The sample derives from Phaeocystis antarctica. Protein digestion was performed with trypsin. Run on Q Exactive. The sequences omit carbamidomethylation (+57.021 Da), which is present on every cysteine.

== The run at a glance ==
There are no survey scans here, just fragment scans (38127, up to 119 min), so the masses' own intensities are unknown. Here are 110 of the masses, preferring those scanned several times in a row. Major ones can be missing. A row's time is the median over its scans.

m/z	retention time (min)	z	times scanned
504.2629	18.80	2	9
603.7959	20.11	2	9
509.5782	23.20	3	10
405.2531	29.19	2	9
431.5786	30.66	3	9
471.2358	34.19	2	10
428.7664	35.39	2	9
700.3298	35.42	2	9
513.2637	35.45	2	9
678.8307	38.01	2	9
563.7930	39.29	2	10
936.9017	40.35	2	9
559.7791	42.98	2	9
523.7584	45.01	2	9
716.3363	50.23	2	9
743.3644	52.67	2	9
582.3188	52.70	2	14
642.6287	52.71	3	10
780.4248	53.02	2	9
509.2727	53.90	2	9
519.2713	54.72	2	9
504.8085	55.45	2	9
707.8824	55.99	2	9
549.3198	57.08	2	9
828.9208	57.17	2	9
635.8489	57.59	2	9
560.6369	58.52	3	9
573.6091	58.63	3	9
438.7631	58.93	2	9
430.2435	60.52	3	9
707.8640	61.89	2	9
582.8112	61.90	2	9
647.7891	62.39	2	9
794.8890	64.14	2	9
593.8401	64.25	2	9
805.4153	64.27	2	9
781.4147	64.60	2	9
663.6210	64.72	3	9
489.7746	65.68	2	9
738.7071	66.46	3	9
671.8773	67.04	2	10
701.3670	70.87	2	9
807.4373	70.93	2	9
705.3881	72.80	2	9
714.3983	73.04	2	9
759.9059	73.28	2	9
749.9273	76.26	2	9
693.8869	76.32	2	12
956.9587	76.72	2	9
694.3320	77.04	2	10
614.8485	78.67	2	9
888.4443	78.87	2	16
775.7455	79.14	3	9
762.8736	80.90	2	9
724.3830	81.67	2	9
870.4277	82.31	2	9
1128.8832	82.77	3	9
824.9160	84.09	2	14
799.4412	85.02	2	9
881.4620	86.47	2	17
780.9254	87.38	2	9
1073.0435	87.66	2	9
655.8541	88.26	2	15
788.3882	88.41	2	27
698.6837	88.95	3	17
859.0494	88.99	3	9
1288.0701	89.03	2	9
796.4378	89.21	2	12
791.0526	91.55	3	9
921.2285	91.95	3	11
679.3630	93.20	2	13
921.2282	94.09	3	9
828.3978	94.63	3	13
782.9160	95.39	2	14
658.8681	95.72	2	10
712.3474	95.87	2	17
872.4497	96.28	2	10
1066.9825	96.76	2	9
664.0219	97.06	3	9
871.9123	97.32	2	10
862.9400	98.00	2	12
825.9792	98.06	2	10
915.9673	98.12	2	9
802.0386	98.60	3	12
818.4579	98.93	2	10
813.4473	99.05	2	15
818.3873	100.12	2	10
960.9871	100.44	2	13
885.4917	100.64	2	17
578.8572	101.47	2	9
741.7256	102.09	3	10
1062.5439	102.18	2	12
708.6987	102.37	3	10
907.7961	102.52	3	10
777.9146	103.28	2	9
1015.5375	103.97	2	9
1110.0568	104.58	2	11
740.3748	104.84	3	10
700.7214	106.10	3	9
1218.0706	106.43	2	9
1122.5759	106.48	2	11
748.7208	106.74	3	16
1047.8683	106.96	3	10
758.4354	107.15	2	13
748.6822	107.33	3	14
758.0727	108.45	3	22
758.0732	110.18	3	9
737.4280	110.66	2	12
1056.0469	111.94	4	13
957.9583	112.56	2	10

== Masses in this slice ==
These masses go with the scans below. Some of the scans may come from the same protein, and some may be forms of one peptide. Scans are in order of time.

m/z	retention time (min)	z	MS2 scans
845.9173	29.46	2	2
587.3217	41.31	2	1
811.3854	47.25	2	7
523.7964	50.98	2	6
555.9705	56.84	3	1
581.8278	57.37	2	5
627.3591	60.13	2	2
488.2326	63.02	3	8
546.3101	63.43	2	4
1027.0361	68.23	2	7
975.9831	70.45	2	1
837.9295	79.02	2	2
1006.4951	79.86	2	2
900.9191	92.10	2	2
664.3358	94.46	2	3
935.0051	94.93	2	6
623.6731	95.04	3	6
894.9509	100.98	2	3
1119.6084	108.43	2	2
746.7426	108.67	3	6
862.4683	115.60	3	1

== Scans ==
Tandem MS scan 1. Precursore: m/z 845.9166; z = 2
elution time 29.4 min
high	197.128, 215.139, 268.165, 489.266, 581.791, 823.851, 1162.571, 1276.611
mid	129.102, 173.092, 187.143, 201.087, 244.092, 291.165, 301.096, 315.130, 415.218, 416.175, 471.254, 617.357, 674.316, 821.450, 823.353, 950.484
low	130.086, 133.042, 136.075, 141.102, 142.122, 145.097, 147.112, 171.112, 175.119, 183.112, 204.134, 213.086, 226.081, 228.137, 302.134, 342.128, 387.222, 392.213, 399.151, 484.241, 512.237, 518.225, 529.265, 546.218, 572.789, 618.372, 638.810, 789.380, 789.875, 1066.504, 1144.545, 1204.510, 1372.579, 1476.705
First choice: ITAENPDEGFKPTSGK, almost certain, 99%
Protein: Acetyl-CoA carboxylase (PANT1444_LOCUS14218, A0A7S0HNJ0)
Peak labels: 1162.571 (y11), 489.266 (y5), 268.165 (b3-H2O), 197.128 (b2-H2O), 581.791 (y11++), 215.139 (b2), 1276.611 (y12), 291.165 (y3), 821.450 (y8), 674.316 (int. PDEGFK), 173.092 (int. TA), 129.102 (y1-H2O), 950.484 (y9), 201.087 (int. AE), 617.357 (y6), 187.143 (a2), 315.130 (int. AEN), 416.175 (int. TAEN), 471.254 (y5-H2O), 244.092 (int. EN), 415.218 (b4), 302.134 (int. TAE), 546.218 (int. PDEGF), 147.112 (y1), 342.128 (int. PDE), 1476.705 (y14), 226.081 (int. EN-H2O), 512.237 (b5-NH3), 529.265 (b5), 387.222 (a4), 572.789 (y11-H2O++), 392.213 (y4), 638.810 (y12++), 399.151 (int. PDEG), 204.134 (y2), 789.875 (y15++ M+1), 145.097 (int. TA-CO), 789.380 (y15++), 213.086 (int. PD), 130.086 (y1-NH3)

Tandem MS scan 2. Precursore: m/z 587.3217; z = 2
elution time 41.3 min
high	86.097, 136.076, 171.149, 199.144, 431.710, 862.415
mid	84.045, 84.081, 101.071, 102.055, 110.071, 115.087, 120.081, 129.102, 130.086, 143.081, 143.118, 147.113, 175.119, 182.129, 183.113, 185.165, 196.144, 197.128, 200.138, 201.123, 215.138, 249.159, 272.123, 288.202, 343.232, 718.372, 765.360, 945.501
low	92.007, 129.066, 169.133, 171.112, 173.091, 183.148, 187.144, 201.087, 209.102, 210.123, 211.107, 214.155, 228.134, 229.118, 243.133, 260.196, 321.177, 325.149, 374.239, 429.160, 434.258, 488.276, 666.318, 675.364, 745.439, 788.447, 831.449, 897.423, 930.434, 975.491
First choice: VVLPSEDLSSK, almost certain, 99%
Protein: Ribosomal protein (PANT1444_LOCUS17041, A0A7S0F5E8)
Peak labels: 86.097 (imm. L/I), 199.144 (b2), 171.149 (a2), 862.415 (y8), 431.710 (y8++), 129.102 (y1-H2O), 147.113 (y1), 84.045 (imm. E-H2O), 84.081 (imm. K-NH3), 130.086 (y1-NH3), 102.055 (imm. E), 765.360 (y7), 975.491 (y9), 429.160 (int. PSED), 321.177 (y3), 434.258 (y4)

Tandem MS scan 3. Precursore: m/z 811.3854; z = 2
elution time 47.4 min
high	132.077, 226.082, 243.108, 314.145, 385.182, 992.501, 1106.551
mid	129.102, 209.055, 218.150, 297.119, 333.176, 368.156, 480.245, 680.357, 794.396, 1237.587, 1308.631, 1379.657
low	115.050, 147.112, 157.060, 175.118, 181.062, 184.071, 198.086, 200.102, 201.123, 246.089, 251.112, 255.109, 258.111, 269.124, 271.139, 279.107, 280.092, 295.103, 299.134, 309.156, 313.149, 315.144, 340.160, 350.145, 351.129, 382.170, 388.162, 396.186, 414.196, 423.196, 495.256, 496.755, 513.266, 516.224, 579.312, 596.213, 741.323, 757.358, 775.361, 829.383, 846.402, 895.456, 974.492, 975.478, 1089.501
First choice: NQASSNPENTVFDAK, highly likely, 90%
Protein: Heat shock protein 70 (PANT1444_LOCUS8550, A0A7S0EHN2)
Peak labels: 243.108 (b2), 314.145 (b3), 226.082 (b2-NH3), 480.245 (y4), 218.150 (y2), 297.119 (b3-NH3), 129.102 (y1-H2O), 333.176 (y3), 794.396 (y7), 680.357 (y6), 299.134 (int. SNP), 147.112 (y1), 579.312 (y5), 200.102 (int. QA), 201.123 (y2-NH3)

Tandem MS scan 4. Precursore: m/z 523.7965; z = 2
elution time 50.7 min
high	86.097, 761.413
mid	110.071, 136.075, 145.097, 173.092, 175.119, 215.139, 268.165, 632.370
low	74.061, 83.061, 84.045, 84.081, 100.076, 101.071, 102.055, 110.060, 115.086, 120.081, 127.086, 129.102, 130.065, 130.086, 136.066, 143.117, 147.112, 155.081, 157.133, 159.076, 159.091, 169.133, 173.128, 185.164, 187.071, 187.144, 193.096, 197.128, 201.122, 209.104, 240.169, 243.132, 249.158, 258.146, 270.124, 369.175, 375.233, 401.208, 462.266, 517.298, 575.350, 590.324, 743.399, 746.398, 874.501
First choice: ATIEGLSSLR, almost certain, 99%
Protein: Small ribosomal subunit protein uS5c (rps5, G9FI76)
Peak labels: 86.097 (imm. L/I), 761.413 (y7), 632.370 (y6), 145.097 (a2), 175.119 (y1), 268.165 (b3-H2O), 215.139 (int. TI), 173.092 (b2), 187.144 (int. TI-CO), 462.266 (y4), 243.132 (int. IE), 84.045 (imm. E-H2O), 874.501 (y8), 743.399 (y7-H2O), 187.071 (int. EG), 74.061 (imm. T), 159.076 (int. EG-CO), 155.081 (b2-H2O), 173.128 (int. LS-CO), 201.122 (int. LS), 102.055 (imm. E), 197.128 (int. TI-H2O), 575.350 (y5), 375.233 (y3), 258.146 (int. GLS)

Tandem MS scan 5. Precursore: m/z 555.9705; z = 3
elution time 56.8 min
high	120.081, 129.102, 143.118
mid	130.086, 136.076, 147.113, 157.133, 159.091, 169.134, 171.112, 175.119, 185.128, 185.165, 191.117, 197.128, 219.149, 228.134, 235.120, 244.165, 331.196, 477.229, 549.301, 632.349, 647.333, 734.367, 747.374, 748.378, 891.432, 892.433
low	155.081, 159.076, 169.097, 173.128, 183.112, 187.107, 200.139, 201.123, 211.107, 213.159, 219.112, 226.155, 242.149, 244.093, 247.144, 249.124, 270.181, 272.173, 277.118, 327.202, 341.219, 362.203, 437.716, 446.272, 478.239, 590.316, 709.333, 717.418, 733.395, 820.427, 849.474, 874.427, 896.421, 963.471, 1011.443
First choice: LAAPHATAINEFVSPK, highly likely, 90%
Protein: CRAL-TRIO domain-containing protein (PANT1444_LOCUS3549, A0A7S0HFD3)
Peak labels: 120.081 (imm. F), 129.102 (y1-H2O), 244.165 (y2), 157.133 (a2), 147.113 (y1), 331.196 (y3), 130.086 (y1-NH3), 185.128 (b2), 226.155 (y2-H2O), 733.395 (b8), 820.427 (y7), 478.239 (int. PHATA)

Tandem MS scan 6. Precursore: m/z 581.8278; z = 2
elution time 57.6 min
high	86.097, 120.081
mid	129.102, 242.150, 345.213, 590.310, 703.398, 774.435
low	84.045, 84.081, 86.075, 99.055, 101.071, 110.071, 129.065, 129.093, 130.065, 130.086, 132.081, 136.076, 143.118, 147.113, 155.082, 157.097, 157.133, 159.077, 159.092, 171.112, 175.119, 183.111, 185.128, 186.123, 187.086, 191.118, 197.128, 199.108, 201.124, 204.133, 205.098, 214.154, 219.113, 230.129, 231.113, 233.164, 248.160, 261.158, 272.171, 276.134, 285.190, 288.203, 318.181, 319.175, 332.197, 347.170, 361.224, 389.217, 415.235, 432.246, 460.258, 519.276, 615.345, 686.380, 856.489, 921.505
First choice: AGIFAIASSPTK, almost certain, 99%
Protein: FAD-binding FR-type domain-containing protein (PANT1444_LOCUS22166, A0A7S0I6K3)
Peak labels: 86.097 (imm. L/I), 120.081 (imm. F), 345.213 (y3), 590.310 (y6), 703.398 (y7), 774.435 (y8), 242.150 (b3), 129.102 (y1-H2O), 432.246 (y4), 519.276 (y5), 219.113 (int. FA), 147.113 (y1), 921.505 (y9), 84.081 (imm. K-NH3), 157.133 (int. AI-CO), 101.071 (a2), 233.164 (int. IF-CO), 130.086 (y1-NH3), 143.118 (int. GI-CO), 214.154 (a3), 185.128 (int. AI), 191.118 (int. FA-CO), 248.160 (y2), 171.112 (int. GI), 460.258 (b5), 389.217 (b4), 261.158 (int. IF), 129.065 (b2), 318.181 (int. GIF), 199.108 (int. PT), 332.197 (int. IFA), 159.077 (int. AS), 361.224 (a4)

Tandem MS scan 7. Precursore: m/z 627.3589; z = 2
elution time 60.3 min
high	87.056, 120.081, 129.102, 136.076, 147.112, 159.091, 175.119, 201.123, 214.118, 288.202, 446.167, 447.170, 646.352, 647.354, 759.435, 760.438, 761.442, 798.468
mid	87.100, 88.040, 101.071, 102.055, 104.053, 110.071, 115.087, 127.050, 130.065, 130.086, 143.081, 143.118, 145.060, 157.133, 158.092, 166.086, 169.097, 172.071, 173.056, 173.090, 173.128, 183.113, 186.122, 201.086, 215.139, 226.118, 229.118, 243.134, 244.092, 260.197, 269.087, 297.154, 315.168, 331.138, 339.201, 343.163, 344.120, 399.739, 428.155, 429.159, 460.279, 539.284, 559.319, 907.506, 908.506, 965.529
First choice: GGVLEPAGIAEIK, highly likely, 90%
Protein: a variant or close relative of Acetyl-CoA carboxylase (PANT1444_LOCUS14218, A0A7S0HNJ0)
Peak labels: 798.468 (y8), 214.118 (b3), 129.102 (y1-H2O), 87.056 (a2), 147.112 (y1), 102.055 (imm. E), 130.086 (y1-NH3), 186.122 (a3), 260.197 (y2), 399.739 (y8++), 460.279 (y4)

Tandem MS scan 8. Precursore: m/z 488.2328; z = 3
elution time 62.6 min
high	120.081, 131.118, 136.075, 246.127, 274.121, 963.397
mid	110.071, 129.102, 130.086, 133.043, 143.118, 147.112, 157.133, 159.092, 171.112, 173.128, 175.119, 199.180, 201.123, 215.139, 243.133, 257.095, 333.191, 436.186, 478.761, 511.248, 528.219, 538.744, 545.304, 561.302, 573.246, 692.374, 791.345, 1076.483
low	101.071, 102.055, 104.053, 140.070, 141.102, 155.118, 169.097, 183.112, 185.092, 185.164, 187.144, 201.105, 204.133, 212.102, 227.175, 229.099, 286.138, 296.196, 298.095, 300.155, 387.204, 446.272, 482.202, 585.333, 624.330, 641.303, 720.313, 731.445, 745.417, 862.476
First choice: ICILGDAFHCEK, almost certain, 99%
Protein: Ribosomal protein (PANT1444_LOCUS17041, A0A7S0F5E8)
Peak labels: 246.127 (a2), 120.081 (imm. F), 274.121 (b2), 963.397 (y8), 147.112 (y1), 129.102 (y1-H2O), 199.180 (int. IL-CO), 110.071 (imm. H), 573.246 (y4), 436.186 (y3), 133.043 (imm. C(cam)), 130.086 (y1-NH3), 1076.483 (y9), 538.744 (y9++), 171.112 (int. LG), 791.345 (y6), 143.118 (int. LG-CO), 298.095 (int. HC), 720.313 (y5), 482.202 (y8++), 227.175 (int. IL), 102.055 (imm. E), 387.204 (b3), 286.138 (int. LGD)

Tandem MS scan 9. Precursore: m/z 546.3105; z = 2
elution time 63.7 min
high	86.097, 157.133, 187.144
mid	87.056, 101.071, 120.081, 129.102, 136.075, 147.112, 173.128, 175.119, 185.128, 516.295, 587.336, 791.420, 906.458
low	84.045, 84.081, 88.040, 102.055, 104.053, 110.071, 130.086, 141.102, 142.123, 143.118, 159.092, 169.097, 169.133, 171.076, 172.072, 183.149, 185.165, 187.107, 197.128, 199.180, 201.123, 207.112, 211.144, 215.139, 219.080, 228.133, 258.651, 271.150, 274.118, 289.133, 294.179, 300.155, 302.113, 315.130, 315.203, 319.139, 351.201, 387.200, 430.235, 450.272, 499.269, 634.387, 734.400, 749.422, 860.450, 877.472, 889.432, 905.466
First choice: TIQDALVGFK, almost certain, 99%
Protein: Acetyl-CoA carboxylase (PANT1444_LOCUS14218, A0A7S0HNJ0)
Peak labels: 86.097 (imm. L/I), 187.144 (a2), 157.133 (int. AL-CO), 120.081 (imm. F), 101.071 (imm. Q), 185.128 (int. AL), 129.102 (y1-H2O), 147.112 (y1), 84.081 (imm. K-NH3), 84.045 (imm. Q-NH3), 215.139 (b2), 351.201 (y3), 877.472 (y8), 315.203 (a3), 860.450 (y8-NH3), 88.040 (imm. D), 197.128 (b2-H2O), 315.130 (int. QDA), 130.086 (y1-NH3), 450.272 (y4), 749.422 (y7), 430.235 (y8-H2O++), 634.387 (y6), 300.155 (int. DAL), 294.179 (y2)

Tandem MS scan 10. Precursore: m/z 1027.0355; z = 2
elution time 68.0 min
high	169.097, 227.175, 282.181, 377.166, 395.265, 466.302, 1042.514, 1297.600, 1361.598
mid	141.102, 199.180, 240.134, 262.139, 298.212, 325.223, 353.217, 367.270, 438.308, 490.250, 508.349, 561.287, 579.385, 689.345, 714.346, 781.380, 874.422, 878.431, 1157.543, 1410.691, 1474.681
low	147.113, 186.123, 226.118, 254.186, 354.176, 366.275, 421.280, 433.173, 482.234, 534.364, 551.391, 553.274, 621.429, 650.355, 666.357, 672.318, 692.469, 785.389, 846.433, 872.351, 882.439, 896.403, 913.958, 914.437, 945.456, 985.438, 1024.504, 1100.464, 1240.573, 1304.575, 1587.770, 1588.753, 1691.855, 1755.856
First choice: unidentified

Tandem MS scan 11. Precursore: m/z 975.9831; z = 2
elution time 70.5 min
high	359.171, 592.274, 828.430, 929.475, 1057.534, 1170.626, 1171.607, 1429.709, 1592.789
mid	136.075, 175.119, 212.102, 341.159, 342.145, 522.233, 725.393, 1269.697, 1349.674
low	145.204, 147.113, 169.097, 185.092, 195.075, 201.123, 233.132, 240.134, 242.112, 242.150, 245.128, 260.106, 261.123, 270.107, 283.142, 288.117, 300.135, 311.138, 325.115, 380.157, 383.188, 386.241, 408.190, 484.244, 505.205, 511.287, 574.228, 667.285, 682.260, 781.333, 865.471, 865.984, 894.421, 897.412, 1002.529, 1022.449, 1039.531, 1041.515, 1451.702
First choice: NPFYCVIQTPGSNNAIR, almost certain, 99%
Protein: Uncharacterized protein (PANT1444_LOCUS11869, A0A7S0HR61)
Peak labels: 828.430 (y8), 1170.626 (y11), 1057.534 (y10), 359.171 (b3), 929.475 (y9), 1429.709 (y13), 1592.789 (y14), 1269.697 (y12), 342.145 (b3-NH3), 212.102 (b2), 522.233 (b4), 136.075 (imm. Y), 341.159 (b3-H2O), 175.119 (y1), 245.128 (int. PF), 505.205 (b4-NH3), 894.421 (b7), 667.285 (int. PFYCV), 781.333 (b6), 1039.531 (y10-H2O), 682.260 (b5), 283.142 (int. FY-CO), 311.138 (int. FY), 195.075 (b2-NH3), 260.106 (int. CV), 242.150 (int. IQ), 242.112 (int. PGS)
Probable second peptide in the scan: EGTLVTPYSPSILPSCTK (2+), giving 147.113 (y1), 288.117 (b3), 408.190 (y3), 592.274 (y5), 1002.529 (y9), 1349.674 (y12)

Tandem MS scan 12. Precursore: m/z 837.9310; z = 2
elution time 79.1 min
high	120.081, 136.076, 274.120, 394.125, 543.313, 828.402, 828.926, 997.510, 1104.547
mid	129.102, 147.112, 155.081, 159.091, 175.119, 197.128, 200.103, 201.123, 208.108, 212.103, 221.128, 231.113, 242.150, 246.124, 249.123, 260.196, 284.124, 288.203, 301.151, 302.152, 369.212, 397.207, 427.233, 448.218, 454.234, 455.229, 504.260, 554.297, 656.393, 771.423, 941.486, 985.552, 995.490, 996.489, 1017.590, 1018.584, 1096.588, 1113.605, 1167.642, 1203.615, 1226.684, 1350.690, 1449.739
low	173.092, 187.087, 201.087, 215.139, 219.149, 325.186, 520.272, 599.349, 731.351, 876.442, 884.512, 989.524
First choice: QPVFVYIPPCGELR, highly likely, 90%
Protein: Acetyl-CoA carboxylase (PANT1444_LOCUS14218, A0A7S0HNJ0)
Peak labels: 828.402 (y7), 120.081 (imm. F), 828.926 (p-H2O++), 136.076 (imm. Y), 1104.547 (y9), 455.229 (b4-NH3), 175.119 (y1), 1203.615 (y10), 554.297 (b5-NH3), 208.108 (b2-H2O), 941.486 (y8), 1350.690 (y11), 1449.739 (y12), 288.203 (y2), 325.186 (b3), 731.351 (y6)

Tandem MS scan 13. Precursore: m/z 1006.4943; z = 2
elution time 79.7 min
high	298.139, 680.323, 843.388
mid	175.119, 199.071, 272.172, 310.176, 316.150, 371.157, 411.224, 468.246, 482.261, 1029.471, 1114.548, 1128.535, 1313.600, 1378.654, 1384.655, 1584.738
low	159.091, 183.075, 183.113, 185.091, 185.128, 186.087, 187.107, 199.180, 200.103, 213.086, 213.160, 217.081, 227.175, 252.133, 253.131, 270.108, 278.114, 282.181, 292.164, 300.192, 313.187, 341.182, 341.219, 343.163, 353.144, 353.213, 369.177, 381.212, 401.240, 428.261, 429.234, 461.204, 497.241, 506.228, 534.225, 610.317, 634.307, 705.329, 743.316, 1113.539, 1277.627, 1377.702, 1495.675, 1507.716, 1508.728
First choice: ESVLAQAGQVWYPDSAYK, almost certain, 99%
Protein: Acetyl-CoA carboxylase (PANT1444_LOCUS14218, A0A7S0HNJ0)
Peak labels: 680.323 (y6), 843.388 (y7), 298.139 (b3-H2O), 1029.471 (y8), 468.246 (y4), 316.150 (b3), 1384.655 (y12), 482.261 (b5-H2O), 310.176 (y2), 199.071 (b2-H2O), 371.157 (int. PDSA), 411.224 (b4-H2O), 1128.535 (y9), 185.128 (int. LA), 200.103 (int. AQ), 217.081 (b2), 213.160 (int. VL), 159.091 (imm. W), 1495.675 (y13-NH3), 381.212 (y3), 213.086 (int. PD), 610.317 (b6-H2O), 186.087 (int. GQ), 300.192 (int. SVL), 185.091 (int. PD-CO), 313.187 (int. LAQ), 429.234 (b4), 292.164 (y2-H2O), 401.240 (a4), 282.181 (int. SVL-H2O), 187.107 (int. SV)

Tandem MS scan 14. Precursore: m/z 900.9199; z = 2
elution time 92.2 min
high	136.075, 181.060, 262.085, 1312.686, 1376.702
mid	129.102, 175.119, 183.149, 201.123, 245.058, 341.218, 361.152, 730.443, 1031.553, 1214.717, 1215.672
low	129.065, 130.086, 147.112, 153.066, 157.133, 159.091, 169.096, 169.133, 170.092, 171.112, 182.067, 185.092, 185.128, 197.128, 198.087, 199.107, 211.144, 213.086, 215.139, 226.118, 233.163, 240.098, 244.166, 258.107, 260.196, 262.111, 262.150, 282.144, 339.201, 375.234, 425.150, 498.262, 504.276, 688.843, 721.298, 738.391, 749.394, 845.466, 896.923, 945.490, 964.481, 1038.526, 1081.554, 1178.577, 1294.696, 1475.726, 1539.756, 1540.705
First choice: NM(ox)YPTM(ox)WDLLELSR, almost certain, 99%
Protein: Acetyl-CoA carboxylase (PANT1444_LOCUS14218, A0A7S0HNJ0)
Peak labels: 262.085 (b2), 1312.686 (y11-CH4SO), 136.075 (imm. Y), 1376.702 (y11), 175.119 (y1), 730.443 (y6), 1031.553 (y8), 361.152 (b3-CH4SO), 201.123 (int. LS), 245.058 (b2-NH3), 688.843 (y11++), 425.150 (b3), 1178.577 (y9), 159.091 (imm. W), 199.107 (int. PT), 171.112 (int. PT-CO), 1539.756 (y12), 375.234 (y3), 262.150 (y2), 845.466 (y7), 198.087 (b2-CH4SO), 504.276 (y4)

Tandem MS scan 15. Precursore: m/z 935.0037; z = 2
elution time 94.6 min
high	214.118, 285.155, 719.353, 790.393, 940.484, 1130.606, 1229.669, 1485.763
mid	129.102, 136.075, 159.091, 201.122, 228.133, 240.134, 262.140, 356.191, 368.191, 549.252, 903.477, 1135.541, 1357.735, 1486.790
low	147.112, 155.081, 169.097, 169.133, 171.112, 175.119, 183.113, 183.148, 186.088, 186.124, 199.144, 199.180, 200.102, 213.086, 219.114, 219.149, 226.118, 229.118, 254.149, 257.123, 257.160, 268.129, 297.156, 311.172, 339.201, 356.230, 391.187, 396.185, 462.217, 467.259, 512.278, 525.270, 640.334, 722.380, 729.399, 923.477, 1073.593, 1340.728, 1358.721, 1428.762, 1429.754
First choice: VNAVGAQVGGLLAGLSAEDK, almost certain, 99%
Protein: Acetyl-CoA carboxylase (PANT1444_LOCUS14218, A0A7S0HNJ0)
Peak labels: 285.155 (b3), 1130.606 (y12), 214.118 (b2), 1485.763 (y16), 719.353 (y7), 1229.669 (y13), 790.393 (y8), 903.477 (y9), 549.252 (y5), 1357.735 (y14), 228.133 (int. QV), 129.102 (y1-H2O), 262.140 (y2), 201.122 (int. LS), 356.191 (int. VGAQ), 1340.728 (y14-NH3), 147.112 (y1), 391.187 (y3), 1073.593 (y11), 257.123 (int. GAQ), 183.113 (int. LS-H2O), 1429.754 (y15 M+1), 1428.762 (y15), 200.102 (int. AQ), 186.088 (int. NA), 640.334 (b7), 512.278 (b6), 722.380 (b8-NH3), 186.124 (a2), 462.217 (y4), 257.160 (a3), 268.129 (b3-NH3), 171.112 (int. AV)

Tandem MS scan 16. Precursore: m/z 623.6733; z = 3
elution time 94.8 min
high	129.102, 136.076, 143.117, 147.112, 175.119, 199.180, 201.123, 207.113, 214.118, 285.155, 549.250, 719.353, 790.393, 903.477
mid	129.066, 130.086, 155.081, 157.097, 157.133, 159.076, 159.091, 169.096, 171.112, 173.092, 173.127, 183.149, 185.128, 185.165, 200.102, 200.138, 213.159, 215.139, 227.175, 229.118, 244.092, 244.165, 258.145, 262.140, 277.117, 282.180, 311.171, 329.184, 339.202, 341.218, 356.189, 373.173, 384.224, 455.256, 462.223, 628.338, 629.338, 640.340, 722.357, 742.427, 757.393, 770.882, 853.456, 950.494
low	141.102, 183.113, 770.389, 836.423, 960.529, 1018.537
The same neutral mass as scan 15, at another charge and at about the same time. Recurring here: scan 15's b7, y1, y2, y4, y5, y7, y8 and y9.
First choice: VNAVGAQVGGLLAGLSAEDK, almost certain, 99%
Protein: Acetyl-CoA carboxylase (PANT1444_LOCUS14218, A0A7S0HNJ0)
Peak labels: 129.102 (y1-H2O), 719.353 (y7), 790.393 (y8), 549.250 (y5), 214.118 (b2), 285.155 (b3), 147.112 (y1), 903.477 (y9), 341.218 (int. GGLL), 130.086 (y1-NH3), 262.140 (y2), 853.456 (b10), 640.340 (b7), 258.145 (int. GLS), 462.223 (y4), 329.184 (int. AGLS), 384.224 (b4), 373.173 (y3-H2O), 836.423 (b10-NH3)

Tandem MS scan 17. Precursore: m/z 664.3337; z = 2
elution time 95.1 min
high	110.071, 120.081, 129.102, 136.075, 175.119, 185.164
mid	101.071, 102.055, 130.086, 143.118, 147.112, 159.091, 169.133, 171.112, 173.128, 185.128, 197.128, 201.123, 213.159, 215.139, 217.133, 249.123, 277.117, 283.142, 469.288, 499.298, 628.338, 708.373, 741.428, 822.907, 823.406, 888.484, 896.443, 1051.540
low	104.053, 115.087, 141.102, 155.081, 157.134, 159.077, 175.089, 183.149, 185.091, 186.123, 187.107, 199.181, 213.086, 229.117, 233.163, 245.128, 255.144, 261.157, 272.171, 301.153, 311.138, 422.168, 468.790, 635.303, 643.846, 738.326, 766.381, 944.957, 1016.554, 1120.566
First choice: EFYFLELNPR, highly likely, 90%
Protein: Acetyl-CoA carboxylase (PANT1444_LOCUS14218, A0A7S0HNJ0)
Peak labels: 120.081 (imm. F), 136.075 (imm. Y), 175.119 (y1), 249.123 (a2), 888.484 (y7), 102.055 (a1), 741.428 (y6), 628.338 (y5), 277.117 (b2), 499.298 (y4), 1051.540 (y8), 272.171 (y2), 255.144 (y2-NH3), 422.168 (b3-H2O)

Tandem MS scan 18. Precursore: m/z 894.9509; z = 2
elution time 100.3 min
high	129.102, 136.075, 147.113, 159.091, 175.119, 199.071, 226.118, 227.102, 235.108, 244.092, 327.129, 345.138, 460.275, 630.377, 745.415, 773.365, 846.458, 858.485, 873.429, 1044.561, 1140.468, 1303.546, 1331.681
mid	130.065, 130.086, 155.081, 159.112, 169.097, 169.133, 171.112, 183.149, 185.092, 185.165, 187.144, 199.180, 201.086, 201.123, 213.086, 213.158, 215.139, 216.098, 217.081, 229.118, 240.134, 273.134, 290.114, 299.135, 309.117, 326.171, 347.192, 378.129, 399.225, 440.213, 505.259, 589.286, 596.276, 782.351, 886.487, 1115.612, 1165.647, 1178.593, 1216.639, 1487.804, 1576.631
First choice: ENTIDTAWLDGIIAEK, almost certain, 99%
Protein: Acetyl-CoA carboxylase (PANT1444_LOCUS14218, A0A7S0HNJ0)
Peak labels: 327.129 (b3-H2O), 129.102 (y1-H2O), 159.091 (imm. W), 1044.561 (y9), 147.113 (y1), 244.092 (b2), 858.485 (y8), 1331.681 (y12), 745.415 (y7), 630.377 (y6), 460.275 (y4), 345.138 (b3), 347.192 (y3), 1115.612 (y10), 440.213 (b4-H2O), 1216.639 (y11), 130.086 (y1-NH3), 216.098 (a2), 399.225 (int. LDGI)

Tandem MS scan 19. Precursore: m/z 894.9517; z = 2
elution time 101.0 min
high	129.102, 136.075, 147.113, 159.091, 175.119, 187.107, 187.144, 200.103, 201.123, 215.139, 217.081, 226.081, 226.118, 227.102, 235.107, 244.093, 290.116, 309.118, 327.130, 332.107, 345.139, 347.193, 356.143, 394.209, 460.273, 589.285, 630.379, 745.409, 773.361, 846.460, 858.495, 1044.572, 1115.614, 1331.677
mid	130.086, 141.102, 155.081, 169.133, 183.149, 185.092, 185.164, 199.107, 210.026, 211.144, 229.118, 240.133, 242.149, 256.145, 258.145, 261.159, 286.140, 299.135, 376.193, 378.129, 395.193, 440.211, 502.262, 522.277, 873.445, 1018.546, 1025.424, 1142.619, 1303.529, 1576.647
The same precursor as scan 18. Recurring here: that scan's y3, y4, y6, y7, y8, y9, y10 and y12.
First choice: ENTIDTAWLDGIIAEK, almost certain, 99%
Protein: Acetyl-CoA carboxylase (PANT1444_LOCUS14218, A0A7S0HNJ0)
Peak labels: 1044.572 (y9), 327.130 (b3-H2O), 159.091 (imm. W), 1331.677 (y12), 460.273 (y4), 129.102 (y1-H2O), 244.093 (b2), 345.139 (b3), 226.081 (b2-H2O), 630.379 (y6), 147.113 (y1), 347.193 (y3), 858.495 (y8), 745.409 (y7), 1115.614 (y10), 440.211 (b4-H2O), 130.086 (y1-NH3), 258.145 (y2-H2O), 286.140 (int. LDG)

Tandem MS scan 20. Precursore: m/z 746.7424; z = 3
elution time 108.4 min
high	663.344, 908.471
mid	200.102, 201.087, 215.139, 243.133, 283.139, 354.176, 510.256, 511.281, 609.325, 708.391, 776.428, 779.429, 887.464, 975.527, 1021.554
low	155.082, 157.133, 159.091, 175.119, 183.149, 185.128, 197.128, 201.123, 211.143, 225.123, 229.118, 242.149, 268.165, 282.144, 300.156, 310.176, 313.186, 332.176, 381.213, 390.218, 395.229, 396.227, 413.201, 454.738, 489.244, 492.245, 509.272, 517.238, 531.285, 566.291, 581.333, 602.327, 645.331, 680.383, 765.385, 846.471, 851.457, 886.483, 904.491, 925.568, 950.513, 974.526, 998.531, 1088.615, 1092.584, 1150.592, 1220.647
First choice: ELPPSLDVVAELAQLPGQAYK, almost certain, 99%
Protein: Acetyl-CoA carboxylase (PANT1444_LOCUS14218, A0A7S0HNJ0)
Peak labels: 663.344 (y6), 215.139 (a2), 510.256 (int. PPSLD), 283.139 (int. PGQ), 776.428 (y7), 354.176 (int. PGQA), 975.527 (y9), 609.325 (y11++), 887.464 (y8-NH3), 243.133 (b2), 201.087 (int. AE), 1021.554 (b10), 200.102 (int. AQ), 904.491 (y8), 201.123 (int. SL), 566.291 (y5), 381.213 (y3), 517.238 (int. PGQAY), 332.176 (y6++), 851.457 (b8), 310.176 (y2), 185.128 (int. LA), 1150.592 (b11), 155.082 (int. PG), 313.186 (int. LAQ), 998.531 (y19++), 492.245 (y4-NH3), 413.201 (int. PSLD), 395.229 (int. LPPS), 300.156 (int. VAE), 242.149 (int. QL), 225.123 (b2-H2O), 950.513 (b9), 183.149 (int. LP-CO), 229.118 (int. LD), 268.165 (int. LPG), 282.144 (int. PPS), 1088.615 (y10), 157.133 (int. LA-CO), 211.143 (int. LP), 509.272 (y4)

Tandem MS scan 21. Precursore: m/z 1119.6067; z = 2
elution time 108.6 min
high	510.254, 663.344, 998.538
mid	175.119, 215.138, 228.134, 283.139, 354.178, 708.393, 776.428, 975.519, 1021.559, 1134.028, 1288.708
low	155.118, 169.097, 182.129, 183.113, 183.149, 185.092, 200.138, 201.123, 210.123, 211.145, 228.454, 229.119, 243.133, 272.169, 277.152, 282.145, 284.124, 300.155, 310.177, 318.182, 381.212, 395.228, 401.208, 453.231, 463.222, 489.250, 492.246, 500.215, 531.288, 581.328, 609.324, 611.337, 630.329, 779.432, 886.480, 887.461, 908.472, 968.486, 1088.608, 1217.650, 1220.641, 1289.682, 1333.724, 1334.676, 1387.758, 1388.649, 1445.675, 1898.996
Same neutral mass as scan 20, at another charge and at about the same time. The peaks in common include scan 20's y2, y3, y6, y7, y9, y10, y11++ and y19++.
First choice: ELPPSLDVVAELAQLPGQAYK, almost certain, 99%
Protein: Acetyl-CoA carboxylase (PANT1444_LOCUS14218, A0A7S0HNJ0)
Peak labels: 663.344 (y6), 998.538 (y19++), 510.254 (int. PPSLD), 776.428 (y7), 975.519 (y9), 283.139 (int. PGQ), 354.178 (int. PGQA), 215.138 (a2), 1021.559 (b10), 1898.996 (y18), 243.133 (b2), 609.324 (y11++), 1217.650 (y11), 492.246 (y4-NH3), 395.228 (int. LPPS), 1387.758 (y13), 1088.608 (y10), 201.123 (int. SL), 229.119 (int. LD), 887.461 (y8-NH3), 300.155 (int. VAE), 282.145 (int. PPS), 611.337 (int. PSLDVV), 310.177 (y2), 381.212 (y3), 183.113 (int. SL-H2O), 211.145 (int. LP), 183.149 (int. LP-CO), 185.092 (int. PS)

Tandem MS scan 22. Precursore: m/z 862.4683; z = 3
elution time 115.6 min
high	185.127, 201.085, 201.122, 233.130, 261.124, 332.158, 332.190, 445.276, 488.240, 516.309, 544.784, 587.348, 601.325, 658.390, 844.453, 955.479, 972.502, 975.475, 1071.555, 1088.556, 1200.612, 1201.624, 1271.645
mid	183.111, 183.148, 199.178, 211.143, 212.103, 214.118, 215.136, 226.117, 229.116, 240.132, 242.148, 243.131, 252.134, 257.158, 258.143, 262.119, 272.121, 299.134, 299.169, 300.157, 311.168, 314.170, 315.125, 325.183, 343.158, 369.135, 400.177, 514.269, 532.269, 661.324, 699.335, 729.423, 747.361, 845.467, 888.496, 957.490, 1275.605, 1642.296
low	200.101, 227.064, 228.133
First choice: M(ox)LASLQSIDLLLAEVQDAAAALGQK, almost certain, 99%
Protein: Acetyl-CoA carboxylase (PANT1444_LOCUS14218, A0A7S0HNJ0)
Peak labels: 975.475 (b9), 972.502 (y10), 844.453 (y9), 658.390 (y7), 1071.555 (y11), 516.309 (y5), 1088.556 (b10), 332.190 (y3), 587.348 (y6), 201.085 (int. AE), 1271.645 (y13), 1201.624 (b11), 1200.612 (y12), 185.127 (int. LA), 233.130 (a2), 955.479 (y10-NH3), 201.122 (int. SL), 261.124 (b2), 332.158 (b3), 445.276 (y4), 532.269 (b5), 343.158 (int. VQD), 229.116 (int. ID), 514.269 (b5-H2O), 729.423 (y8), 258.143 (y2-NH3), 242.148 (int. LQ), 214.118 (int. AAA), 747.361 (b7), 314.170 (int. LAE), 299.169 (int. LGQ), 183.111 (int. SL-H2O), 315.125 (int. QDA), 257.158 (y2-H2O), 228.133 (int. VQ)

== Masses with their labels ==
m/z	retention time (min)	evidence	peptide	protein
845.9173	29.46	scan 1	ITAENPDEGFKPTSGK	Acetyl-CoA carboxylase (A0A7S0HNJ0)
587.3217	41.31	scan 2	VVLPSEDLSSK	Ribosomal protein (A0A7S0F5E8)
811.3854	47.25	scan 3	NQASSNPENTVFDAK	Heat shock protein 70 (A0A7S0EHN2)
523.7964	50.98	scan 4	ATIEGLSSLR	rps5
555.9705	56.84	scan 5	LAAPHATAINEFVSPK	CRAL-TRIO domain-containing protein (A0A7S0HFD3)
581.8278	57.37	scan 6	AGIFAIASSPTK	FAD-binding FR-type domain-containing protein (A0A7S0I6K3)
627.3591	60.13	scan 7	GGVLEPAGIAEIK	a variant or close relative of Acetyl-CoA carboxylase (A0A7S0HNJ0)
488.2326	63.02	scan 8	ICILGDAFHCEK	Ribosomal protein (A0A7S0F5E8)
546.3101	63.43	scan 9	TIQDALVGFK	Acetyl-CoA carboxylase (A0A7S0HNJ0)
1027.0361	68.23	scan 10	unknown	-
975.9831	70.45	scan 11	NPFYCVIQTPGSNNAIR	Uncharacterized protein (A0A7S0HR61)
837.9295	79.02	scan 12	QPVFVYIPPCGELR	Acetyl-CoA carboxylase (A0A7S0HNJ0)
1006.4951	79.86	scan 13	ESVLAQAGQVWYPDSAYK	Acetyl-CoA carboxylase (A0A7S0HNJ0)
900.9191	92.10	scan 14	NM(ox)YPTM(ox)WDLLELSR	Acetyl-CoA carboxylase (A0A7S0HNJ0)
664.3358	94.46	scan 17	EFYFLELNPR	Acetyl-CoA carboxylase (A0A7S0HNJ0)
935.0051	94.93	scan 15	VNAVGAQVGGLLAGLSAEDK	Acetyl-CoA carboxylase (A0A7S0HNJ0)
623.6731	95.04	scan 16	VNAVGAQVGGLLAGLSAEDK	Acetyl-CoA carboxylase (A0A7S0HNJ0)
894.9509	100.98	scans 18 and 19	ENTIDTAWLDGIIAEK	Acetyl-CoA carboxylase (A0A7S0HNJ0)
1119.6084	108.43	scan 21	ELPPSLDVVAELAQLPGQAYK	Acetyl-CoA carboxylase (A0A7S0HNJ0)
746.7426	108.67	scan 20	ELPPSLDVVAELAQLPGQAYK	Acetyl-CoA carboxylase (A0A7S0HNJ0)
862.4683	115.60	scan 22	M(ox)LASLQSIDLLLAEVQDAAAALGQK	Acetyl-CoA carboxylase (A0A7S0HNJ0)

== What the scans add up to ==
- Scans 1, 7, 9, 12, 13, 14, 15, 16, 17, 18, 19, 20, 21 and 22: 11 peptides of Acetyl-CoA carboxylase (PANT1444_LOCUS14218, A0A7S0HNJ0) or of its close relatives.
- Scans 2 and 8: 2 peptides of Ribosomal protein (PANT1444_LOCUS17041, A0A7S0F5E8). These scans cover residues 77-88 and 149-159 of its 229 residues.